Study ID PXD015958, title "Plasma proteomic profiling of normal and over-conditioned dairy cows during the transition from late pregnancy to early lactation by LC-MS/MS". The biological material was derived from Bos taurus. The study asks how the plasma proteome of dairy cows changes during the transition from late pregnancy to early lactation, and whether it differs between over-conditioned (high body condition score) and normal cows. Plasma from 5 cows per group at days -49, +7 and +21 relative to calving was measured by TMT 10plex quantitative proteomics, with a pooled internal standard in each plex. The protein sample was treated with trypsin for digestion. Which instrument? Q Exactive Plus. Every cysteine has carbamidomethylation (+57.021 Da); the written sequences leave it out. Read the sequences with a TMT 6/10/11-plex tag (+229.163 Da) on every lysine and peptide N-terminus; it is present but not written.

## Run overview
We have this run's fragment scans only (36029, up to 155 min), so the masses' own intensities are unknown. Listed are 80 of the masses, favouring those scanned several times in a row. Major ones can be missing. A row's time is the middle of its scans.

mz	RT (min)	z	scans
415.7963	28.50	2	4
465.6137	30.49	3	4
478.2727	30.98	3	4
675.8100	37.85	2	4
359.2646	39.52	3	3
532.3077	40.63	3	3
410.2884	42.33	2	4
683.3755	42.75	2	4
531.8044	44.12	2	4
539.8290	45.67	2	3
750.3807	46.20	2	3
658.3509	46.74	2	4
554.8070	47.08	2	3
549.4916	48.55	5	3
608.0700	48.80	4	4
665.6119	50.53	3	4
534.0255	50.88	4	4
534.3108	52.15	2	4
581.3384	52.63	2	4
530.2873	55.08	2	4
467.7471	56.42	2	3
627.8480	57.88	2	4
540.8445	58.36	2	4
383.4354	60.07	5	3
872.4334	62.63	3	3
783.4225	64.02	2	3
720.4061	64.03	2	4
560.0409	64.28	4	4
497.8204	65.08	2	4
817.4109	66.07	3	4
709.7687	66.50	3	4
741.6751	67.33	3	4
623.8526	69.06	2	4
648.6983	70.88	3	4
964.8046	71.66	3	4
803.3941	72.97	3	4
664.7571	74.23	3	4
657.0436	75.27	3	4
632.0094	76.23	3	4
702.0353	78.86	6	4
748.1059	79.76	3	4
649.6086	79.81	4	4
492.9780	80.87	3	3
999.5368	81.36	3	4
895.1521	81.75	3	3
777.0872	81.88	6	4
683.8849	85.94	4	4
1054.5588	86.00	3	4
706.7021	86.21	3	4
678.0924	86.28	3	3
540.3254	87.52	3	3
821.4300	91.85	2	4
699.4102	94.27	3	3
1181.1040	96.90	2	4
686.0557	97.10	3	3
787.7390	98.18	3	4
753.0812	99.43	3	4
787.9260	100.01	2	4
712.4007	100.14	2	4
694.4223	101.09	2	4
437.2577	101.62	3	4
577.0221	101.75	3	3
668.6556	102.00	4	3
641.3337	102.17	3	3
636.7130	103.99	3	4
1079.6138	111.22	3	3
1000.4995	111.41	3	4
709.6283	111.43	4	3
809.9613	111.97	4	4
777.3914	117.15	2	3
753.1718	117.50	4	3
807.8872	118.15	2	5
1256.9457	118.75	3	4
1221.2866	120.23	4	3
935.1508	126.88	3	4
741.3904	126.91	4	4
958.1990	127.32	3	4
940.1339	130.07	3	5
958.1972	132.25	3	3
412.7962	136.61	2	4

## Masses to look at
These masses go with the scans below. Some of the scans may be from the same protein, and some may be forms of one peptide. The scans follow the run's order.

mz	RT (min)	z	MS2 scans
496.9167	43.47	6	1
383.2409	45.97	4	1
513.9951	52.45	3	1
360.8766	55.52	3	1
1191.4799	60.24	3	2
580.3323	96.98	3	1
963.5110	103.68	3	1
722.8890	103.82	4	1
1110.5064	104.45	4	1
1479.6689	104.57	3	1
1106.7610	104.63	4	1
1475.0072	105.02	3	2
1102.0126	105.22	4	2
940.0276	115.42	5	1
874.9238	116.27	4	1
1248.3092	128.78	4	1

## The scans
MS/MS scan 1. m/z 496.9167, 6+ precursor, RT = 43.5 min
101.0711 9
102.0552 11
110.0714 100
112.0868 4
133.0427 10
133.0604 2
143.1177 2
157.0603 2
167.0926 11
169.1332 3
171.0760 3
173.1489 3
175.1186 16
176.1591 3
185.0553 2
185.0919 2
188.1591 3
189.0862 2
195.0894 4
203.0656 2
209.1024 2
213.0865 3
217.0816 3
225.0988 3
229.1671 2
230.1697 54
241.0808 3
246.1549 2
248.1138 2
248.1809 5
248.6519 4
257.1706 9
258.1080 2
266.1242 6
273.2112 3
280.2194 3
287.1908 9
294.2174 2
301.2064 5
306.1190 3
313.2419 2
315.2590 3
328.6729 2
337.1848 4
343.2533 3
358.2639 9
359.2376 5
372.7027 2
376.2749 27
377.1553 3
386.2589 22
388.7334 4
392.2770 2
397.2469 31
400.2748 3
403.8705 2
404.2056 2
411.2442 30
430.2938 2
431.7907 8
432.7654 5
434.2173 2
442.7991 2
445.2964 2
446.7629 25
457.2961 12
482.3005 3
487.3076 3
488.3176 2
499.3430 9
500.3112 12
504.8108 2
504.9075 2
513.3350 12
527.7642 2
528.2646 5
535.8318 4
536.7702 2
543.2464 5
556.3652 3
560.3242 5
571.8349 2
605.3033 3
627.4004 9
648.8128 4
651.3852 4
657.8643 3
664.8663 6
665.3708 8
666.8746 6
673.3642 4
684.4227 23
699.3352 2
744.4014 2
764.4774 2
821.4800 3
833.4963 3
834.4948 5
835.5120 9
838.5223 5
Candidate peptides:
#1 GVLQGHAVQETDDTSHQEAACHK [confident]
From: Alpha-1-antiproteinase (SERPINA1, P34955)
Fragment ions: 376.2749 y1; 513.3350 y2; 257.1706 y2 2+; 673.3642 y3; 337.1848 y3 2+; 744.4014 y4; 372.7027 y4 2+; 536.7702 y7 2+; 605.3033 y8 2+; 403.8705 y8 3+; 648.8128 y9 2+; 699.3352 y10 2+; 504.9075 y11 3+; 543.2464 y12 3+; 287.1908 b1; 386.2589 b2; 499.3430 b3; 627.4004 b4; 684.4227 b5; 821.4800 b6; 411.2442 b6 2+; 446.7629 b7 2+; 560.3242 b9 2+; 328.6729 y3-NH3 2+; 527.7642 y7-H2O 2+; 528.2646 y7-NH3 2+; 358.2639 a2; 171.0760 internal TS-H2O; 189.0862 internal TS; 209.1024 internal HA; 217.0816 internal TD; 225.0988 internal SH; 258.1080 internal QE; 266.1242 internal HQ; 101.0711 immonium Q; 102.0552 immonium E; 110.0714 immonium H; 133.0427 immonium C(cam); 230.1697 cleaved tag; 404.2056 y8 3+ isotope

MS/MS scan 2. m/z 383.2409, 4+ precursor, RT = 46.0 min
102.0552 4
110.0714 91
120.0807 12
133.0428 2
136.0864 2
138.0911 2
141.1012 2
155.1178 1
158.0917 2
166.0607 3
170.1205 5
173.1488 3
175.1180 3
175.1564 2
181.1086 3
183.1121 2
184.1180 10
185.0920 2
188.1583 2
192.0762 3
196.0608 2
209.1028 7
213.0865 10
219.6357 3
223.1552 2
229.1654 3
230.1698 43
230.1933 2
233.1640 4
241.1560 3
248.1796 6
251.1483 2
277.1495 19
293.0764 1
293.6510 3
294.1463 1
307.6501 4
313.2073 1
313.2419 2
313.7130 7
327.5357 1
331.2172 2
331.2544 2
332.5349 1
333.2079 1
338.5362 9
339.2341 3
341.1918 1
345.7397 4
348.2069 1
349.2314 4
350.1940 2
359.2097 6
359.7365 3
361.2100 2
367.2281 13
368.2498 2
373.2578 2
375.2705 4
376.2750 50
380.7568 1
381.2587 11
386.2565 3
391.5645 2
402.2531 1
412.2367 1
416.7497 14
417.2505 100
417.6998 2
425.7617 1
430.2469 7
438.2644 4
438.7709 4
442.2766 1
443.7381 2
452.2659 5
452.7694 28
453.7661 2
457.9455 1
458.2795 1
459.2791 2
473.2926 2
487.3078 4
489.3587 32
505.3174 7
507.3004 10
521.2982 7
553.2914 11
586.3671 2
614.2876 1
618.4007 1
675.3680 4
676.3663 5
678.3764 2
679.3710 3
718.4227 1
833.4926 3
Candidate peptides:
#1 MKDAHLK [confident]
From: Complement component C9 (C9, Q3MHN2)
Fragment ions: 376.2750 y1; 489.3587 y2; 313.7130 y3 2+; 349.2314 y4 2+; 175.1180 y4 4+; 361.2100 b1; 359.7365 b2 2+; 833.4926 b3; 417.2505 b3 2+; 452.7694 b4 2+; 521.2982 b5 2+; 181.1086 internal AH-CO; 209.1028 internal AH; 223.1552 internal HL-CO; 251.1483 internal HL; 473.2926 internal KD; 110.0714 immonium H; 230.1698 cleaved tag

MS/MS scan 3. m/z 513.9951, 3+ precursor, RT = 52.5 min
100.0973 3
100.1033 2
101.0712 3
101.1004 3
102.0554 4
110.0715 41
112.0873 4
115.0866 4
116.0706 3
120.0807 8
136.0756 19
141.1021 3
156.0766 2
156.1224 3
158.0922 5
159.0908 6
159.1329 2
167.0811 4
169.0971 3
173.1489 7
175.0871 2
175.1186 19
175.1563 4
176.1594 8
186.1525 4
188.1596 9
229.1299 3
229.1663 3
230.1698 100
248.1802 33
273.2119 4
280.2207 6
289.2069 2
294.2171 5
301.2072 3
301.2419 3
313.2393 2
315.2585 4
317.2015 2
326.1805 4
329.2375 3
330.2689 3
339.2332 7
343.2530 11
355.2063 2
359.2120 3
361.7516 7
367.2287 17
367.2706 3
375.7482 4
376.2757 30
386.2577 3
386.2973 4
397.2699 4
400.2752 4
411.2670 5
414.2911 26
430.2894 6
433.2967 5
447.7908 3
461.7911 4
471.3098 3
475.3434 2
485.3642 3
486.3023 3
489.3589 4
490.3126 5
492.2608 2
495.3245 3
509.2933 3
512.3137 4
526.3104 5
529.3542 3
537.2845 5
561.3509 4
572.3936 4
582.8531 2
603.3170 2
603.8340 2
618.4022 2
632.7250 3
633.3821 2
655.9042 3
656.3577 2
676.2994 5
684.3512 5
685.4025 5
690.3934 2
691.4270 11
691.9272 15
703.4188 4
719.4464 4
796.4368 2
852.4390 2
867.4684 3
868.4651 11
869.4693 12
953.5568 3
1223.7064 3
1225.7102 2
Candidate peptides:
#1 KYATELK [fairly confident]
From: Complement component C9 (C9, Q3MHN2)
Fragment ions: 376.2757 y1; 489.3589 y2; 618.4022 y3; 719.4464 y4; 953.5568 y6; 294.2171 b1 2+; 375.7482 b2 2+; 411.2670 b3 2+; 461.7911 b4 2+; 526.3104 b5 2+; 582.8531 b6 2+; 102.0554 immonium E; 136.0756 immonium Y; 230.1698 cleaved tag

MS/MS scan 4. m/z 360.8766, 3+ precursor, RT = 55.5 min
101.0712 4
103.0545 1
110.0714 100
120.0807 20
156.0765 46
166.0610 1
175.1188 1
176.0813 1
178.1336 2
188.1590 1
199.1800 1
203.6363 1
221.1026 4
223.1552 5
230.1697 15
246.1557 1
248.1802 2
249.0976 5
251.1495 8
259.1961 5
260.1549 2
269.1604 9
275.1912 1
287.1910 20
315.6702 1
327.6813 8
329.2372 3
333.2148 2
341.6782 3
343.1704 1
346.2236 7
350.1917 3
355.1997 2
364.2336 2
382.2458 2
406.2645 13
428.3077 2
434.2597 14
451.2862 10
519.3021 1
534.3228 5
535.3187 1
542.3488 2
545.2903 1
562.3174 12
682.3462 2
Candidate peptides:
#1 GFQHLLH [confident]
From: Alpha-1-antiproteinase (SERPINA1, P34955)
Fragment ions: 156.0765 y1; 269.1604 y2; 382.2458 y3; 519.3021 y4; 260.1549 y4 2+; 287.1910 b1; 434.2597 b2; 562.3174 b3; 350.1917 b4 2+; 251.1495 y2-H2O; 364.2336 y3-H2O; 315.6702 y5-NH3 2+; 545.2903 b3-NH3; 682.3462 b4-NH3; 341.6782 b4-NH3 2+; 259.1961 a1; 406.2645 a2; 534.3228 a3; 355.1997 precursor-NH3 3+; 101.0712 immonium Q; 110.0714 immonium H; 120.0807 immonium F; 230.1697 cleaved tag

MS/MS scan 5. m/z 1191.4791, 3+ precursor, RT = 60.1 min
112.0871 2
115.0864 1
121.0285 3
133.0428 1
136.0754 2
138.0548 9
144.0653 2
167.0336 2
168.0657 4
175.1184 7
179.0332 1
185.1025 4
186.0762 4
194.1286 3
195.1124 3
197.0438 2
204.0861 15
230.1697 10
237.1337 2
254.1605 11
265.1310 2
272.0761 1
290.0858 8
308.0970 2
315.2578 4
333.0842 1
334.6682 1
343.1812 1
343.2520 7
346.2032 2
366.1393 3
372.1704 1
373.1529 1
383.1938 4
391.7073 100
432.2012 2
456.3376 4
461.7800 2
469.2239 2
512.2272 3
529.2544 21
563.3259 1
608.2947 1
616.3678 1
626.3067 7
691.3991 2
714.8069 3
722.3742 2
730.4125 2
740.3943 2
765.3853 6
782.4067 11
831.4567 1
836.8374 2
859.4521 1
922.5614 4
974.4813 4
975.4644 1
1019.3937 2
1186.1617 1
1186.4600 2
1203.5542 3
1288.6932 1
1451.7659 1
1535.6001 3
Candidate peptides:
#1 LLCNEDNDCGDYSDEDNCEQDPRPPCR [confident]
From: Complement component C9 (C9, Q3MHN2)
Fragment ions: 175.1184 y1; 432.2012 y3; 529.2544 y4; 265.1310 y4 2+; 343.1812 y5 2+; 782.4067 y6; 391.7073 y6 2+; 714.8069 y11 2+; 836.8374 y13 2+; 1019.3937 y16 2+; 343.2520 b1; 456.3376 b2; 616.3678 b3; 730.4125 b4; 859.4521 b5; 974.4813 b6; 1203.5542 b8; 512.2272 y4-NH3; 334.6682 y5-NH3 2+; 765.3853 y6-NH3; 383.1938 y6-NH3 2+; 315.2578 a1; 831.4567 a5; 195.1124 internal PP; 254.1605 internal PR; 333.0842 internal DCG; 608.2947 internal PRPPC; 112.0871 immonium R-NH3; 133.0428 immonium C(cam); 136.0754 immonium Y; 230.1697 cleaved tag

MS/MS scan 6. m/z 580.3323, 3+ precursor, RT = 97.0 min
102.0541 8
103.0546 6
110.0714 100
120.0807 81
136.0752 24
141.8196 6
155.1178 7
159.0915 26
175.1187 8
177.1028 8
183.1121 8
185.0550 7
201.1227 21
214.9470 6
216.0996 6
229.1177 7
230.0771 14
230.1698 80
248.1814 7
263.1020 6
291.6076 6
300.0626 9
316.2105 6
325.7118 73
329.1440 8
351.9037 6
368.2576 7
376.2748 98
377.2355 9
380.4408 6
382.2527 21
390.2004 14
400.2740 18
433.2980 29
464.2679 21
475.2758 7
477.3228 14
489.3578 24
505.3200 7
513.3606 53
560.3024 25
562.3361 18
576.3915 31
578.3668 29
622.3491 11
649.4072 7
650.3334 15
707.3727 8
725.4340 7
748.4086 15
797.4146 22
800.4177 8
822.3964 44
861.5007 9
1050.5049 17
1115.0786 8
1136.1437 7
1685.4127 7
Candidate peptides:
#1 CLGFDLDLSLK [confident]
From: Complement component C9 (C9, Q3MHN2)
Fragment ions: 376.2748 y1; 489.3578 y2; 576.3915 y3; 390.2004 b1; 560.3024 b3; 707.3727 b4; 822.3964 b5; 1050.5049 b7; 120.0807 immonium F; 230.1698 cleaved tag

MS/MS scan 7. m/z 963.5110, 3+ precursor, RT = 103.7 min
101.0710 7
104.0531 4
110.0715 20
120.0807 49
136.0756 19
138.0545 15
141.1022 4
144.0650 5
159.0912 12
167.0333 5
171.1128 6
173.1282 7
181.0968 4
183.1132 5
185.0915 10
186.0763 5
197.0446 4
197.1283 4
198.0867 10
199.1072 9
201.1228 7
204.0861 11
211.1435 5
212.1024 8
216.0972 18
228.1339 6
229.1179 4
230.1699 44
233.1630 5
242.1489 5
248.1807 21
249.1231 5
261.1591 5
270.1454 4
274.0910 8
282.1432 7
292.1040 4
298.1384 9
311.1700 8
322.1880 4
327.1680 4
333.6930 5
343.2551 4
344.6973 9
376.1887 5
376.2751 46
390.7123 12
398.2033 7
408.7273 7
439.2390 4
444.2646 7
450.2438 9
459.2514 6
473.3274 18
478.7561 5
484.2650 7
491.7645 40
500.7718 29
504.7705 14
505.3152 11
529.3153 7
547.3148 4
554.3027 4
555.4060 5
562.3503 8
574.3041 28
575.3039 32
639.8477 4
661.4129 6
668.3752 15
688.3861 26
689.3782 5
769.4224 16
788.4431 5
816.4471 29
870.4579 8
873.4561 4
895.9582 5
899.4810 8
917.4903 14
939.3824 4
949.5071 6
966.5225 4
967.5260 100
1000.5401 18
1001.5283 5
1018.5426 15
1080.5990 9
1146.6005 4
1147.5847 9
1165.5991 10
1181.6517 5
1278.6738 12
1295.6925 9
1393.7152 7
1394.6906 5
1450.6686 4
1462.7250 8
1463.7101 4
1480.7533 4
Candidate peptides:
#1 DVMLQTTFLDSINTLPTTYEK [fairly confident]
From: Complement component C9 (C9, Q3MHN2)
Fragment ions: 376.2751 y1; 505.3152 y2; 668.3752 y3; 769.4224 y4; 870.4579 y5; 967.5260 y6; 484.2650 y6 2+; 1080.5990 y7; 1181.6517 y8; 1295.6925 y9; 444.2646 b2; 575.3039 b3; 688.3861 b4; 816.4471 b5; 917.4903 b6; 1018.5426 b7; 1165.5991 b8; 1278.6738 b9; 1393.7152 b10; 1480.7533 b11; 949.5071 y6-H2O; 639.8477 y9-NH3 2+; 899.4810 b6-H2O; 1000.5401 b7-H2O; 1001.5283 b7-NH3; 1147.5847 b8-H2O; 1462.7250 b11-H2O; 1463.7101 b11-NH3; 547.3148 a3; 171.1128 internal PT-CO; 173.1282 internal SI-CO; 181.0968 internal PT-H2O; 183.1132 internal SI-H2O; 198.0867 internal NT-H2O; 199.1072 internal PT; 201.1228 internal SI; 211.1435 internal LP; 216.0972 internal NT; 228.1339 internal IN; 229.1179 internal LD; 233.1630 internal FL-CO; 242.1489 internal LQ; 249.1231 internal TF; 261.1591 internal FL; 101.0710 immonium Q; 104.0531 immonium M; 120.0807 immonium F; 136.0756 immonium Y; 230.1699 cleaved tag

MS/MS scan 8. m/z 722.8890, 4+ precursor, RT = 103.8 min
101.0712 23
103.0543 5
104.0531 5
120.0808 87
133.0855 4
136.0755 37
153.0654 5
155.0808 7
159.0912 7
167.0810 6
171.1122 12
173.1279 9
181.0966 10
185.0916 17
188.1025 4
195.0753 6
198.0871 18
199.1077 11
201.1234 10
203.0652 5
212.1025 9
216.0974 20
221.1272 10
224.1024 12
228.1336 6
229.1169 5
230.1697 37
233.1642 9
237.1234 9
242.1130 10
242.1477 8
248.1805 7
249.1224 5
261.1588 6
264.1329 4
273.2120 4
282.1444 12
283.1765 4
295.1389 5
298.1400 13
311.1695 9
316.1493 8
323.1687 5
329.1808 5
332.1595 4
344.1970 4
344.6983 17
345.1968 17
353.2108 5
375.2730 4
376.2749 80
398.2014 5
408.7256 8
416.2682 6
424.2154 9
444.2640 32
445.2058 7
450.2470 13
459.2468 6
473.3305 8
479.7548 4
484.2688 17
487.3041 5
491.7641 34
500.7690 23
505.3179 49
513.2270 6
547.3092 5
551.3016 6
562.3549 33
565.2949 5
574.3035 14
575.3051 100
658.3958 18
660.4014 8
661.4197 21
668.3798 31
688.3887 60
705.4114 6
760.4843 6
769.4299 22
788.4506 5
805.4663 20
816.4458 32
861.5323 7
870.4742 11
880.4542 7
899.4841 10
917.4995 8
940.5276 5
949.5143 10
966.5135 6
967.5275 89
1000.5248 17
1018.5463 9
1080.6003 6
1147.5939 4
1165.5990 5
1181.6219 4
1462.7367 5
The same neutral mass as scan 7, at another charge and at about the same time. Recurring here: scan 7's b8, y1, y2, y3, y4, y5, y6 and y6 2+.
Candidate peptides:
#1 DVMLQTTFLDSINTLPTTYEK [confident]
From: Complement component C9 (C9, Q3MHN2)
Fragment ions: 376.2749 y1; 505.3179 y2; 668.3798 y3; 769.4299 y4; 870.4742 y5; 967.5275 y6; 484.2688 y6 2+; 345.1968 b1; 444.2640 b2; 575.3051 b3; 688.3887 b4; 816.4458 b5; 917.4995 b6; 1018.5463 b7; 1165.5990 b8; 487.3041 y2-H2O; 949.5143 y6-H2O; 899.4841 b6-H2O; 1000.5248 b7-H2O; 1147.5939 b8-H2O; 1462.7367 b11-H2O; 416.2682 a2; 547.3092 a3; 788.4506 a5; 171.1122 internal PT-CO; 173.1279 internal SI-CO; 181.0966 internal PT-H2O; 188.1025 internal NT-CO; 198.0871 internal NT-H2O; 199.1077 internal PT; 201.1234 internal SI; 203.0652 internal DS; 216.0974 internal NT; 221.1272 internal TF-CO; 228.1336 internal IN; 229.1169 internal LD; 233.1642 internal FL-CO; 242.1477 internal LQ; 249.1224 internal TF; 261.1588 internal FL; 298.1400 internal LDS-H2O; 311.1695 internal INT-H2O; 316.1493 internal LDS; 329.1808 internal INT; 344.1970 internal VML; 101.0712 immonium Q; 104.0531 immonium M; 120.0808 immonium F; 136.0755 immonium Y; 230.1697 cleaved tag

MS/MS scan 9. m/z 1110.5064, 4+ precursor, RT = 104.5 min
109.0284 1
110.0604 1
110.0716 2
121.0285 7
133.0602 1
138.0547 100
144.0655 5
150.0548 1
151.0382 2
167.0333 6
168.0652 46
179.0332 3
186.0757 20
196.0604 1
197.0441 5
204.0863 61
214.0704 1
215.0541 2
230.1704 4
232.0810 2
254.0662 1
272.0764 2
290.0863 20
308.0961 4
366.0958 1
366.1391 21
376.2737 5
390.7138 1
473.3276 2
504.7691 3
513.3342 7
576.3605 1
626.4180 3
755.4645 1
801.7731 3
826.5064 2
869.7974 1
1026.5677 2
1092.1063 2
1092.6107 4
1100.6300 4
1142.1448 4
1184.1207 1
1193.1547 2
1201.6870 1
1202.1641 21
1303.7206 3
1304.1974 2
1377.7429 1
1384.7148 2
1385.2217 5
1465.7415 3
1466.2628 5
Candidate peptides:
#1 GLGFN(HexNAc4Hex5NeuGc2)LTELAEAEIHK picked at isotope +2 [fairly confident]
From: Alpha-1-antiproteinase (SERPINA1, P34955)
Fragment ions: 376.2737 y1; 513.3342 y2; 626.4180 y3; 755.4645 y4; 826.5064 y5; 1026.5677 y7; 138.0547 HexNAc fragment oxonium; 144.0655 HexNAc fragment oxonium; 168.0652 HexNAc-2H2O oxonium; 186.0757 HexNAc-H2O oxonium; 204.0863 HexNAc oxonium; 290.0863 NeuGc-H2O oxonium; 308.0961 NeuGc oxonium; 366.1391 HexHexNAc oxonium; 801.7731 Y1 3+; 1100.6300 Y0 2+; 1202.1641 Y1 2+; 1303.7206 Y2 2+; 1384.7148 Y3 2+; 1465.7415 Y4 2+; 110.0716 immonium H; 230.1704 cleaved tag; 1385.2217 Y3 2+ isotope

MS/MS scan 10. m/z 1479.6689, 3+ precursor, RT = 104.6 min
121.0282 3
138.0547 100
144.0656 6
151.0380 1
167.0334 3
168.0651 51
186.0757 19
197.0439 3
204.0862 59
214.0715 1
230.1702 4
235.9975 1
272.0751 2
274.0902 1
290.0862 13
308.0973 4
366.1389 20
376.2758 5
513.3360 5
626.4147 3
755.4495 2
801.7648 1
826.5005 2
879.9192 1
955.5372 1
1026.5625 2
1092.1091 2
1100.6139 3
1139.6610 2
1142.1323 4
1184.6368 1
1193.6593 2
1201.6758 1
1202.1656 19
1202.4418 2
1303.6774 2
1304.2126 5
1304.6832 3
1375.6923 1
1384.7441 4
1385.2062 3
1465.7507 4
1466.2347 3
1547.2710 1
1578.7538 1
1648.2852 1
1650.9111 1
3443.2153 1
Candidate peptides:
#1 GLGFN(HexNAc4Hex5NeuGc2)LTELAEAEIHK [fairly confident]
From: Alpha-1-antiproteinase (SERPINA1, P34955)
Fragment ions: 376.2758 y1; 513.3360 y2; 626.4147 y3; 755.4495 y4; 826.5005 y5; 955.5372 y6; 1026.5625 y7; 1139.6610 y8; 138.0547 HexNAc fragment oxonium; 144.0656 HexNAc fragment oxonium; 168.0651 HexNAc-2H2O oxonium; 186.0757 HexNAc-H2O oxonium; 204.0862 HexNAc oxonium; 290.0862 NeuGc-H2O oxonium; 308.0973 NeuGc oxonium; 366.1389 HexHexNAc oxonium; 801.7648 Y1 3+; 1100.6139 Y0 2+; 1202.1656 Y1 2+; 1303.6774 Y2 2+; 1384.7441 Y3 2+; 1465.7507 Y4 2+; 230.1702 cleaved tag

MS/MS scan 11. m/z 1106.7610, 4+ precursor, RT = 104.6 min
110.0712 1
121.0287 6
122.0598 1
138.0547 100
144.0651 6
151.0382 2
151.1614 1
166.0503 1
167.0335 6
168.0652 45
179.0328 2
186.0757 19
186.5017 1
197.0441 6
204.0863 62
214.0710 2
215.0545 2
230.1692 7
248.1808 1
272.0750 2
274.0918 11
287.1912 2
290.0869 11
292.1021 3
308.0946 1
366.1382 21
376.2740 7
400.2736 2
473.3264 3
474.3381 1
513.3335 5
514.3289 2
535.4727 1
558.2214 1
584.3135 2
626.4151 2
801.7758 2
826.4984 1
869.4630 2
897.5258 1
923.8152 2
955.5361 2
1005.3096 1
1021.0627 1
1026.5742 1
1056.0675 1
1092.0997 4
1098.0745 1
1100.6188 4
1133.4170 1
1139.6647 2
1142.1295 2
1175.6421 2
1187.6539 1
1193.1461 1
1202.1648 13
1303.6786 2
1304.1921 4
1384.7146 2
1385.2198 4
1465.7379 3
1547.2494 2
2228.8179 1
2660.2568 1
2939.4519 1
Candidate peptides:
#1 GLGFNLTELAEAEIHK with an N-glycan of about 2223 Da, composition not settled, taking the precursor as the M+1 isotope peak [fairly confident]
From: Alpha-1-antiproteinase (SERPINA1, P34955)
Fragment ions: 376.2740 y1; 513.3335 y2; 626.4151 y3; 826.4984 y5; 955.5361 y6; 1026.5742 y7; 1139.6647 y8; 287.1912 b1; 400.2736 b2; 138.0547 HexNAc fragment oxonium; 144.0651 HexNAc fragment oxonium; 168.0652 HexNAc-2H2O oxonium; 186.0757 HexNAc-H2O oxonium; 204.0863 HexNAc oxonium; 366.1382 HexHexNAc oxonium; 801.7758 Y1 3+; 869.4630 Y2 3+; 1100.6188 Y0 2+; 1202.1648 Y1 2+; 1384.7146 Y3 2+; 1465.7379 Y4 2+; 110.0712 immonium H; 230.1692 cleaved tag; 1385.2198 Y3 2+ isotope

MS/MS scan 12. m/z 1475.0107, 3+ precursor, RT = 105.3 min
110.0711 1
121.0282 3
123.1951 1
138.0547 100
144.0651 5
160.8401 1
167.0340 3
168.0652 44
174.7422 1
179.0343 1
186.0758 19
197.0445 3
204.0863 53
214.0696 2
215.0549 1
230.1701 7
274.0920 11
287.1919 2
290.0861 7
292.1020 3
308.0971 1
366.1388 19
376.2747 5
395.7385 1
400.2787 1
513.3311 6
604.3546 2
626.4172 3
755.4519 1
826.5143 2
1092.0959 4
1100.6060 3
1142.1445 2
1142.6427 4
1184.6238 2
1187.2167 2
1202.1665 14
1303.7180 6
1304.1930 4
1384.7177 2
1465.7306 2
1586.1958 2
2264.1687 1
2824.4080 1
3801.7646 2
Candidate peptides:
#1 GLGFN(HexNAc4Hex5NeuAc1NeuGc1)LTELAEAEIHK picked at isotope +2 [fairly confident]
From: Alpha-1-antiproteinase (SERPINA1, P34955)
Fragment ions: 376.2747 y1; 513.3311 y2; 626.4172 y3; 755.4519 y4; 826.5143 y5; 287.1919 b1; 400.2787 b2; 604.3546 b4; 138.0547 HexNAc fragment oxonium; 144.0651 HexNAc fragment oxonium; 168.0652 HexNAc-2H2O oxonium; 186.0758 HexNAc-H2O oxonium; 204.0863 HexNAc oxonium; 274.0920 NeuAc-H2O oxonium; 290.0861 NeuGc-H2O oxonium; 292.1020 NeuAc oxonium; 308.0971 NeuGc oxonium; 366.1388 HexHexNAc oxonium; 1100.6060 Y0 2+; 1202.1665 Y1 2+; 1303.7180 Y2 2+; 1384.7177 Y3 2+; 1465.7306 Y4 2+; 110.0711 immonium H; 230.1701 cleaved tag

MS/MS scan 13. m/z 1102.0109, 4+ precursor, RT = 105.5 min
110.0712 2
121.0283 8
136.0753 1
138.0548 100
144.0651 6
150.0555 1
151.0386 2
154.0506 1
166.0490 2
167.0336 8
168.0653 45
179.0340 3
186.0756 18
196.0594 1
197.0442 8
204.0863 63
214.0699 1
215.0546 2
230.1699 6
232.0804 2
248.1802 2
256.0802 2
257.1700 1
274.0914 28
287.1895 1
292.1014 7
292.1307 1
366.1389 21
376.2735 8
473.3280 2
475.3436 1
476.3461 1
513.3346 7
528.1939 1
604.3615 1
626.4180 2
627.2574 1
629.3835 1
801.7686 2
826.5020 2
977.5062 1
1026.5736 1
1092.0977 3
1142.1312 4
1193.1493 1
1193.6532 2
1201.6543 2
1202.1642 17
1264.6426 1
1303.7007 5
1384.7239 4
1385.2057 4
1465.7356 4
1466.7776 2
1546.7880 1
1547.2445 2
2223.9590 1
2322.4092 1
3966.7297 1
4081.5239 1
Candidate peptides:
#1 GLGFN(HexNAc4Hex5NeuAc2)LTELAEAEIHK [fairly confident]
From: Alpha-1-antiproteinase (SERPINA1, P34955)
Fragment ions: 376.2735 y1; 513.3346 y2; 257.1700 y2 2+; 626.4180 y3; 826.5020 y5; 1026.5736 y7; 287.1895 b1; 604.3615 b4; 138.0548 HexNAc fragment oxonium; 144.0651 HexNAc fragment oxonium; 168.0653 HexNAc-2H2O oxonium; 186.0756 HexNAc-H2O oxonium; 204.0863 HexNAc oxonium; 274.0914 NeuAc-H2O oxonium; 292.1014 NeuAc oxonium; 366.1389 HexHexNAc oxonium; 528.1939 Hex2HexNAc oxonium; 801.7686 Y1 3+; 977.5062 Y4 3+; 1202.1642 Y1 2+; 1303.7007 Y2 2+; 1384.7239 Y3 2+; 1465.7356 Y4 2+; 1546.7880 Y5 2+; 110.0712 immonium H; 230.1699 cleaved tag

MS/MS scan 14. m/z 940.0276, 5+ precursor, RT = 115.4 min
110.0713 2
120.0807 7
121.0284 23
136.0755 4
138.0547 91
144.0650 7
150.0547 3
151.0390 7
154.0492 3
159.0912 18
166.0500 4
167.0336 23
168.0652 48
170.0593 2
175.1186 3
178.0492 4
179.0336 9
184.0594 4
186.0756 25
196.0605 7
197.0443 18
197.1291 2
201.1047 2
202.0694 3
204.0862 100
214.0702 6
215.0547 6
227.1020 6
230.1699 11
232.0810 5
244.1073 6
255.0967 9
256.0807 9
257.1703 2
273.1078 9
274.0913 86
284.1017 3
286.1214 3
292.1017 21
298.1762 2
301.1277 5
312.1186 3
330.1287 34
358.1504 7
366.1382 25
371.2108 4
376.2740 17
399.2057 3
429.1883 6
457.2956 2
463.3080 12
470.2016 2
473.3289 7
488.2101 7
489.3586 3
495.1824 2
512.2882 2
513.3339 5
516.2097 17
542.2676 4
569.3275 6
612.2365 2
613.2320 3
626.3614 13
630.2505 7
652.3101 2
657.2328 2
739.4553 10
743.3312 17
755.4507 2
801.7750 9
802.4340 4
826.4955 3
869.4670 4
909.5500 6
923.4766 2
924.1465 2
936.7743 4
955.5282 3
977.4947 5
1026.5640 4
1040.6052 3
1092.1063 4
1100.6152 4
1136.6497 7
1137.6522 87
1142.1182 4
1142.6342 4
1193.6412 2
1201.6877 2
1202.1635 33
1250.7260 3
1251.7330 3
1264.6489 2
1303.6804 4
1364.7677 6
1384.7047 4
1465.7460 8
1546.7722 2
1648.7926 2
Candidate peptides:
#1 GLGFN(HexNAc4Hex5NeuAc3)LTELAEAEIHK [fairly confident]
From: Alpha-1-antiproteinase (SERPINA1, P34955)
Fragment ions: 376.2740 y1; 513.3339 y2; 257.1703 y2 2+; 755.4507 y4; 826.4955 y5; 955.5282 y6; 1026.5640 y7; 457.2956 b3; 138.0547 HexNAc fragment oxonium; 144.0650 HexNAc fragment oxonium; 168.0652 HexNAc-2H2O oxonium; 186.0756 HexNAc-H2O oxonium; 204.0862 HexNAc oxonium; 274.0913 NeuAc-H2O oxonium; 292.1017 NeuAc oxonium; 366.1382 HexHexNAc oxonium; 657.2328 HexHexNAcNeuAc oxonium; 801.7750 Y1 3+; 869.4670 Y2 3+; 923.4766 Y3 3+; 977.4947 Y4 3+; 1100.6152 Y0 2+; 1202.1635 Y1 2+; 1303.6804 Y2 2+; 1384.7047 Y3 2+; 1465.7460 Y4 2+; 1546.7722 Y5 2+; 312.1186 internal EAE-H2O; 330.1287 internal EAE; 110.0713 immonium H; 120.0807 immonium F; 230.1699 cleaved tag

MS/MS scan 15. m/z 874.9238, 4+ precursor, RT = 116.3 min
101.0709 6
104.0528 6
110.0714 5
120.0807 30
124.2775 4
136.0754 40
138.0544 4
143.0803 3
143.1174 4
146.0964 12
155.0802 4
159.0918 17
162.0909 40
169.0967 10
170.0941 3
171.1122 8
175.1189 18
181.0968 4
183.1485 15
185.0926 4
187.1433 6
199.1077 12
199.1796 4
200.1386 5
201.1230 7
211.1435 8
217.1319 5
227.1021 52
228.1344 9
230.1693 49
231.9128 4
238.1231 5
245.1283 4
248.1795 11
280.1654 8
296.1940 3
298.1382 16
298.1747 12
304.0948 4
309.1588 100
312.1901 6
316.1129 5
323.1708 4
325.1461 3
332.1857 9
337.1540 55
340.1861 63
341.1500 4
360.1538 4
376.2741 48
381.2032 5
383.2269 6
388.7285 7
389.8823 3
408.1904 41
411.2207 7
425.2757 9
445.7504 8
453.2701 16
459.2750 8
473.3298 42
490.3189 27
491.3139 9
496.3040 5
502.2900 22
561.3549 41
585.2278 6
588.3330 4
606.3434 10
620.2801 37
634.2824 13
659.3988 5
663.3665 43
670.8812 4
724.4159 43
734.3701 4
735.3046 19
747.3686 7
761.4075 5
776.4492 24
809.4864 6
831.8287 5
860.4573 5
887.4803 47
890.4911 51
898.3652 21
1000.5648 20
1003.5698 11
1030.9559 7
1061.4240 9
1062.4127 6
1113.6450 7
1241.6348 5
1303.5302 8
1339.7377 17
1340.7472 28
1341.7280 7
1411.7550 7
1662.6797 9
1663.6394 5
Candidate peptides:
#1 TAGFGINILGM(ox)DPLSTPFDNQYYN(deam)GLCDR picked at isotope +1 [fairly confident]
From: Complement component C9 (C9, Q3MHN2)
Fragment ions: 175.1189 y1; 620.2801 y5; 735.3046 y6; 898.3652 y7; 1061.4240 y8; 1303.5302 y10; 1662.6797 y13; 1030.9559 y17 2+; 459.2750 b3; 606.3434 b4; 663.3665 b5; 776.4492 b6; 890.4911 b7; 1003.5698 b8; 588.3330 b4-H2O; 280.1654 internal PLS-H2O; 298.1747 internal PLS; 360.1538 internal PFD; 101.0709 immonium Q; 104.0528 immonium M; 120.0807 immonium F; 136.0754 immonium Y; 230.1693 cleaved tag

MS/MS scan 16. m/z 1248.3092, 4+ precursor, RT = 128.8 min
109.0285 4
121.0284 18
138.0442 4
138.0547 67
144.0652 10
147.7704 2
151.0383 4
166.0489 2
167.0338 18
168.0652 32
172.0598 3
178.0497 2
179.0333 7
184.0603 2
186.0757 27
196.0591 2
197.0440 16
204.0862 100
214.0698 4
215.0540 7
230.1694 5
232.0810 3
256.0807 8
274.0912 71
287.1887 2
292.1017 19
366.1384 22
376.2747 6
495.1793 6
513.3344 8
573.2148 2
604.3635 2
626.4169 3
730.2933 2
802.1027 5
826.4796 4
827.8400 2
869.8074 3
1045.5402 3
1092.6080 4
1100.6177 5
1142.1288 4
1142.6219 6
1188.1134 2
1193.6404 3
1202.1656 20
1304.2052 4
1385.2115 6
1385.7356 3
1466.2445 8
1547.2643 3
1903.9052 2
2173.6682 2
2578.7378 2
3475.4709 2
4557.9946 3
Candidate peptides:
#1 GLGFNLTELAEAEIHK, glycosylated (about 2790 Da of glycan, composition uncertain) [fairly confident]
From: Alpha-1-antiproteinase (SERPINA1, P34955)
Fragment ions: 376.2747 y1; 513.3344 y2; 626.4169 y3; 287.1887 b1; 604.3635 b4; 138.0547 HexNAc fragment oxonium; 144.0652 HexNAc fragment oxonium; 168.0652 HexNAc-2H2O oxonium; 186.0757 HexNAc-H2O oxonium; 204.0862 HexNAc oxonium; 274.0912 NeuAc-H2O oxonium; 292.1017 NeuAc oxonium; 366.1384 HexHexNAc oxonium; 1100.6177 Y0 2+; 1202.1656 Y1 2+; 230.1694 cleaved tag

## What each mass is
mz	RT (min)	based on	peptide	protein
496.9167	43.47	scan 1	GVLQGHAVQETDDTSHQEAACHK	SERPINA1
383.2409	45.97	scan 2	MKDAHLK	C9
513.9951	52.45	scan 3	KYATELK	C9
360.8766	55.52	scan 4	GFQHLLH	SERPINA1
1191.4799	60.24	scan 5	LLCNEDNDCGDYSDEDNCEQDPRPPCR	C9
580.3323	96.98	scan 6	CLGFDLDLSLK	C9
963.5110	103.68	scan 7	DVMLQTTFLDSINTLPTTYEK	C9
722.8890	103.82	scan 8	DVMLQTTFLDSINTLPTTYEK	C9
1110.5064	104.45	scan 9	GLGFN(HexNAc4Hex5NeuGc2)LTELAEAEIHK picked at isotope +2	SERPINA1
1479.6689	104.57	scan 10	GLGFN(HexNAc4Hex5NeuGc2)LTELAEAEIHK	SERPINA1
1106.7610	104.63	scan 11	GLGFNLTELAEAEIHK carrying about 2223 Da of N-glycan of unsettled composition, taking the precursor as the M+1 isotope peak	SERPINA1
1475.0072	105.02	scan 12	GLGFN(HexNAc4Hex5NeuAc1NeuGc1)LTELAEAEIHK picked at isotope +2	SERPINA1
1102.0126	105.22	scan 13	GLGFN(HexNAc4Hex5NeuAc2)LTELAEAEIHK	SERPINA1
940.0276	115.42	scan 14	GLGFN(HexNAc4Hex5NeuAc3)LTELAEAEIHK	SERPINA1
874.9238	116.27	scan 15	TAGFGINILGM(ox)DPLSTPFDNQYYN(deam)GLCDR picked at isotope +1	C9
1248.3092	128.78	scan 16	GLGFNLTELAEAEIHK with an N-glycan of about 2790 Da, composition not settled	SERPINA1

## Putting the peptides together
- Scans 1, 4, 9, 10, 11, 12, 13, 14 and 16: 3 peptides of Alpha-1-antiproteinase (SERPINA1, P34955). These scans cover residues 25-47 and 101-123 of its 416 residues.
- Scans 2, 3, 5, 6, 7, 8 and 15: 6 peptides of Complement component C9 (C9, Q3MHN2). These scans cover residues 115-141, 153-181, 317-337, 385-395, 439-445 and 489-495 of its 548 residues.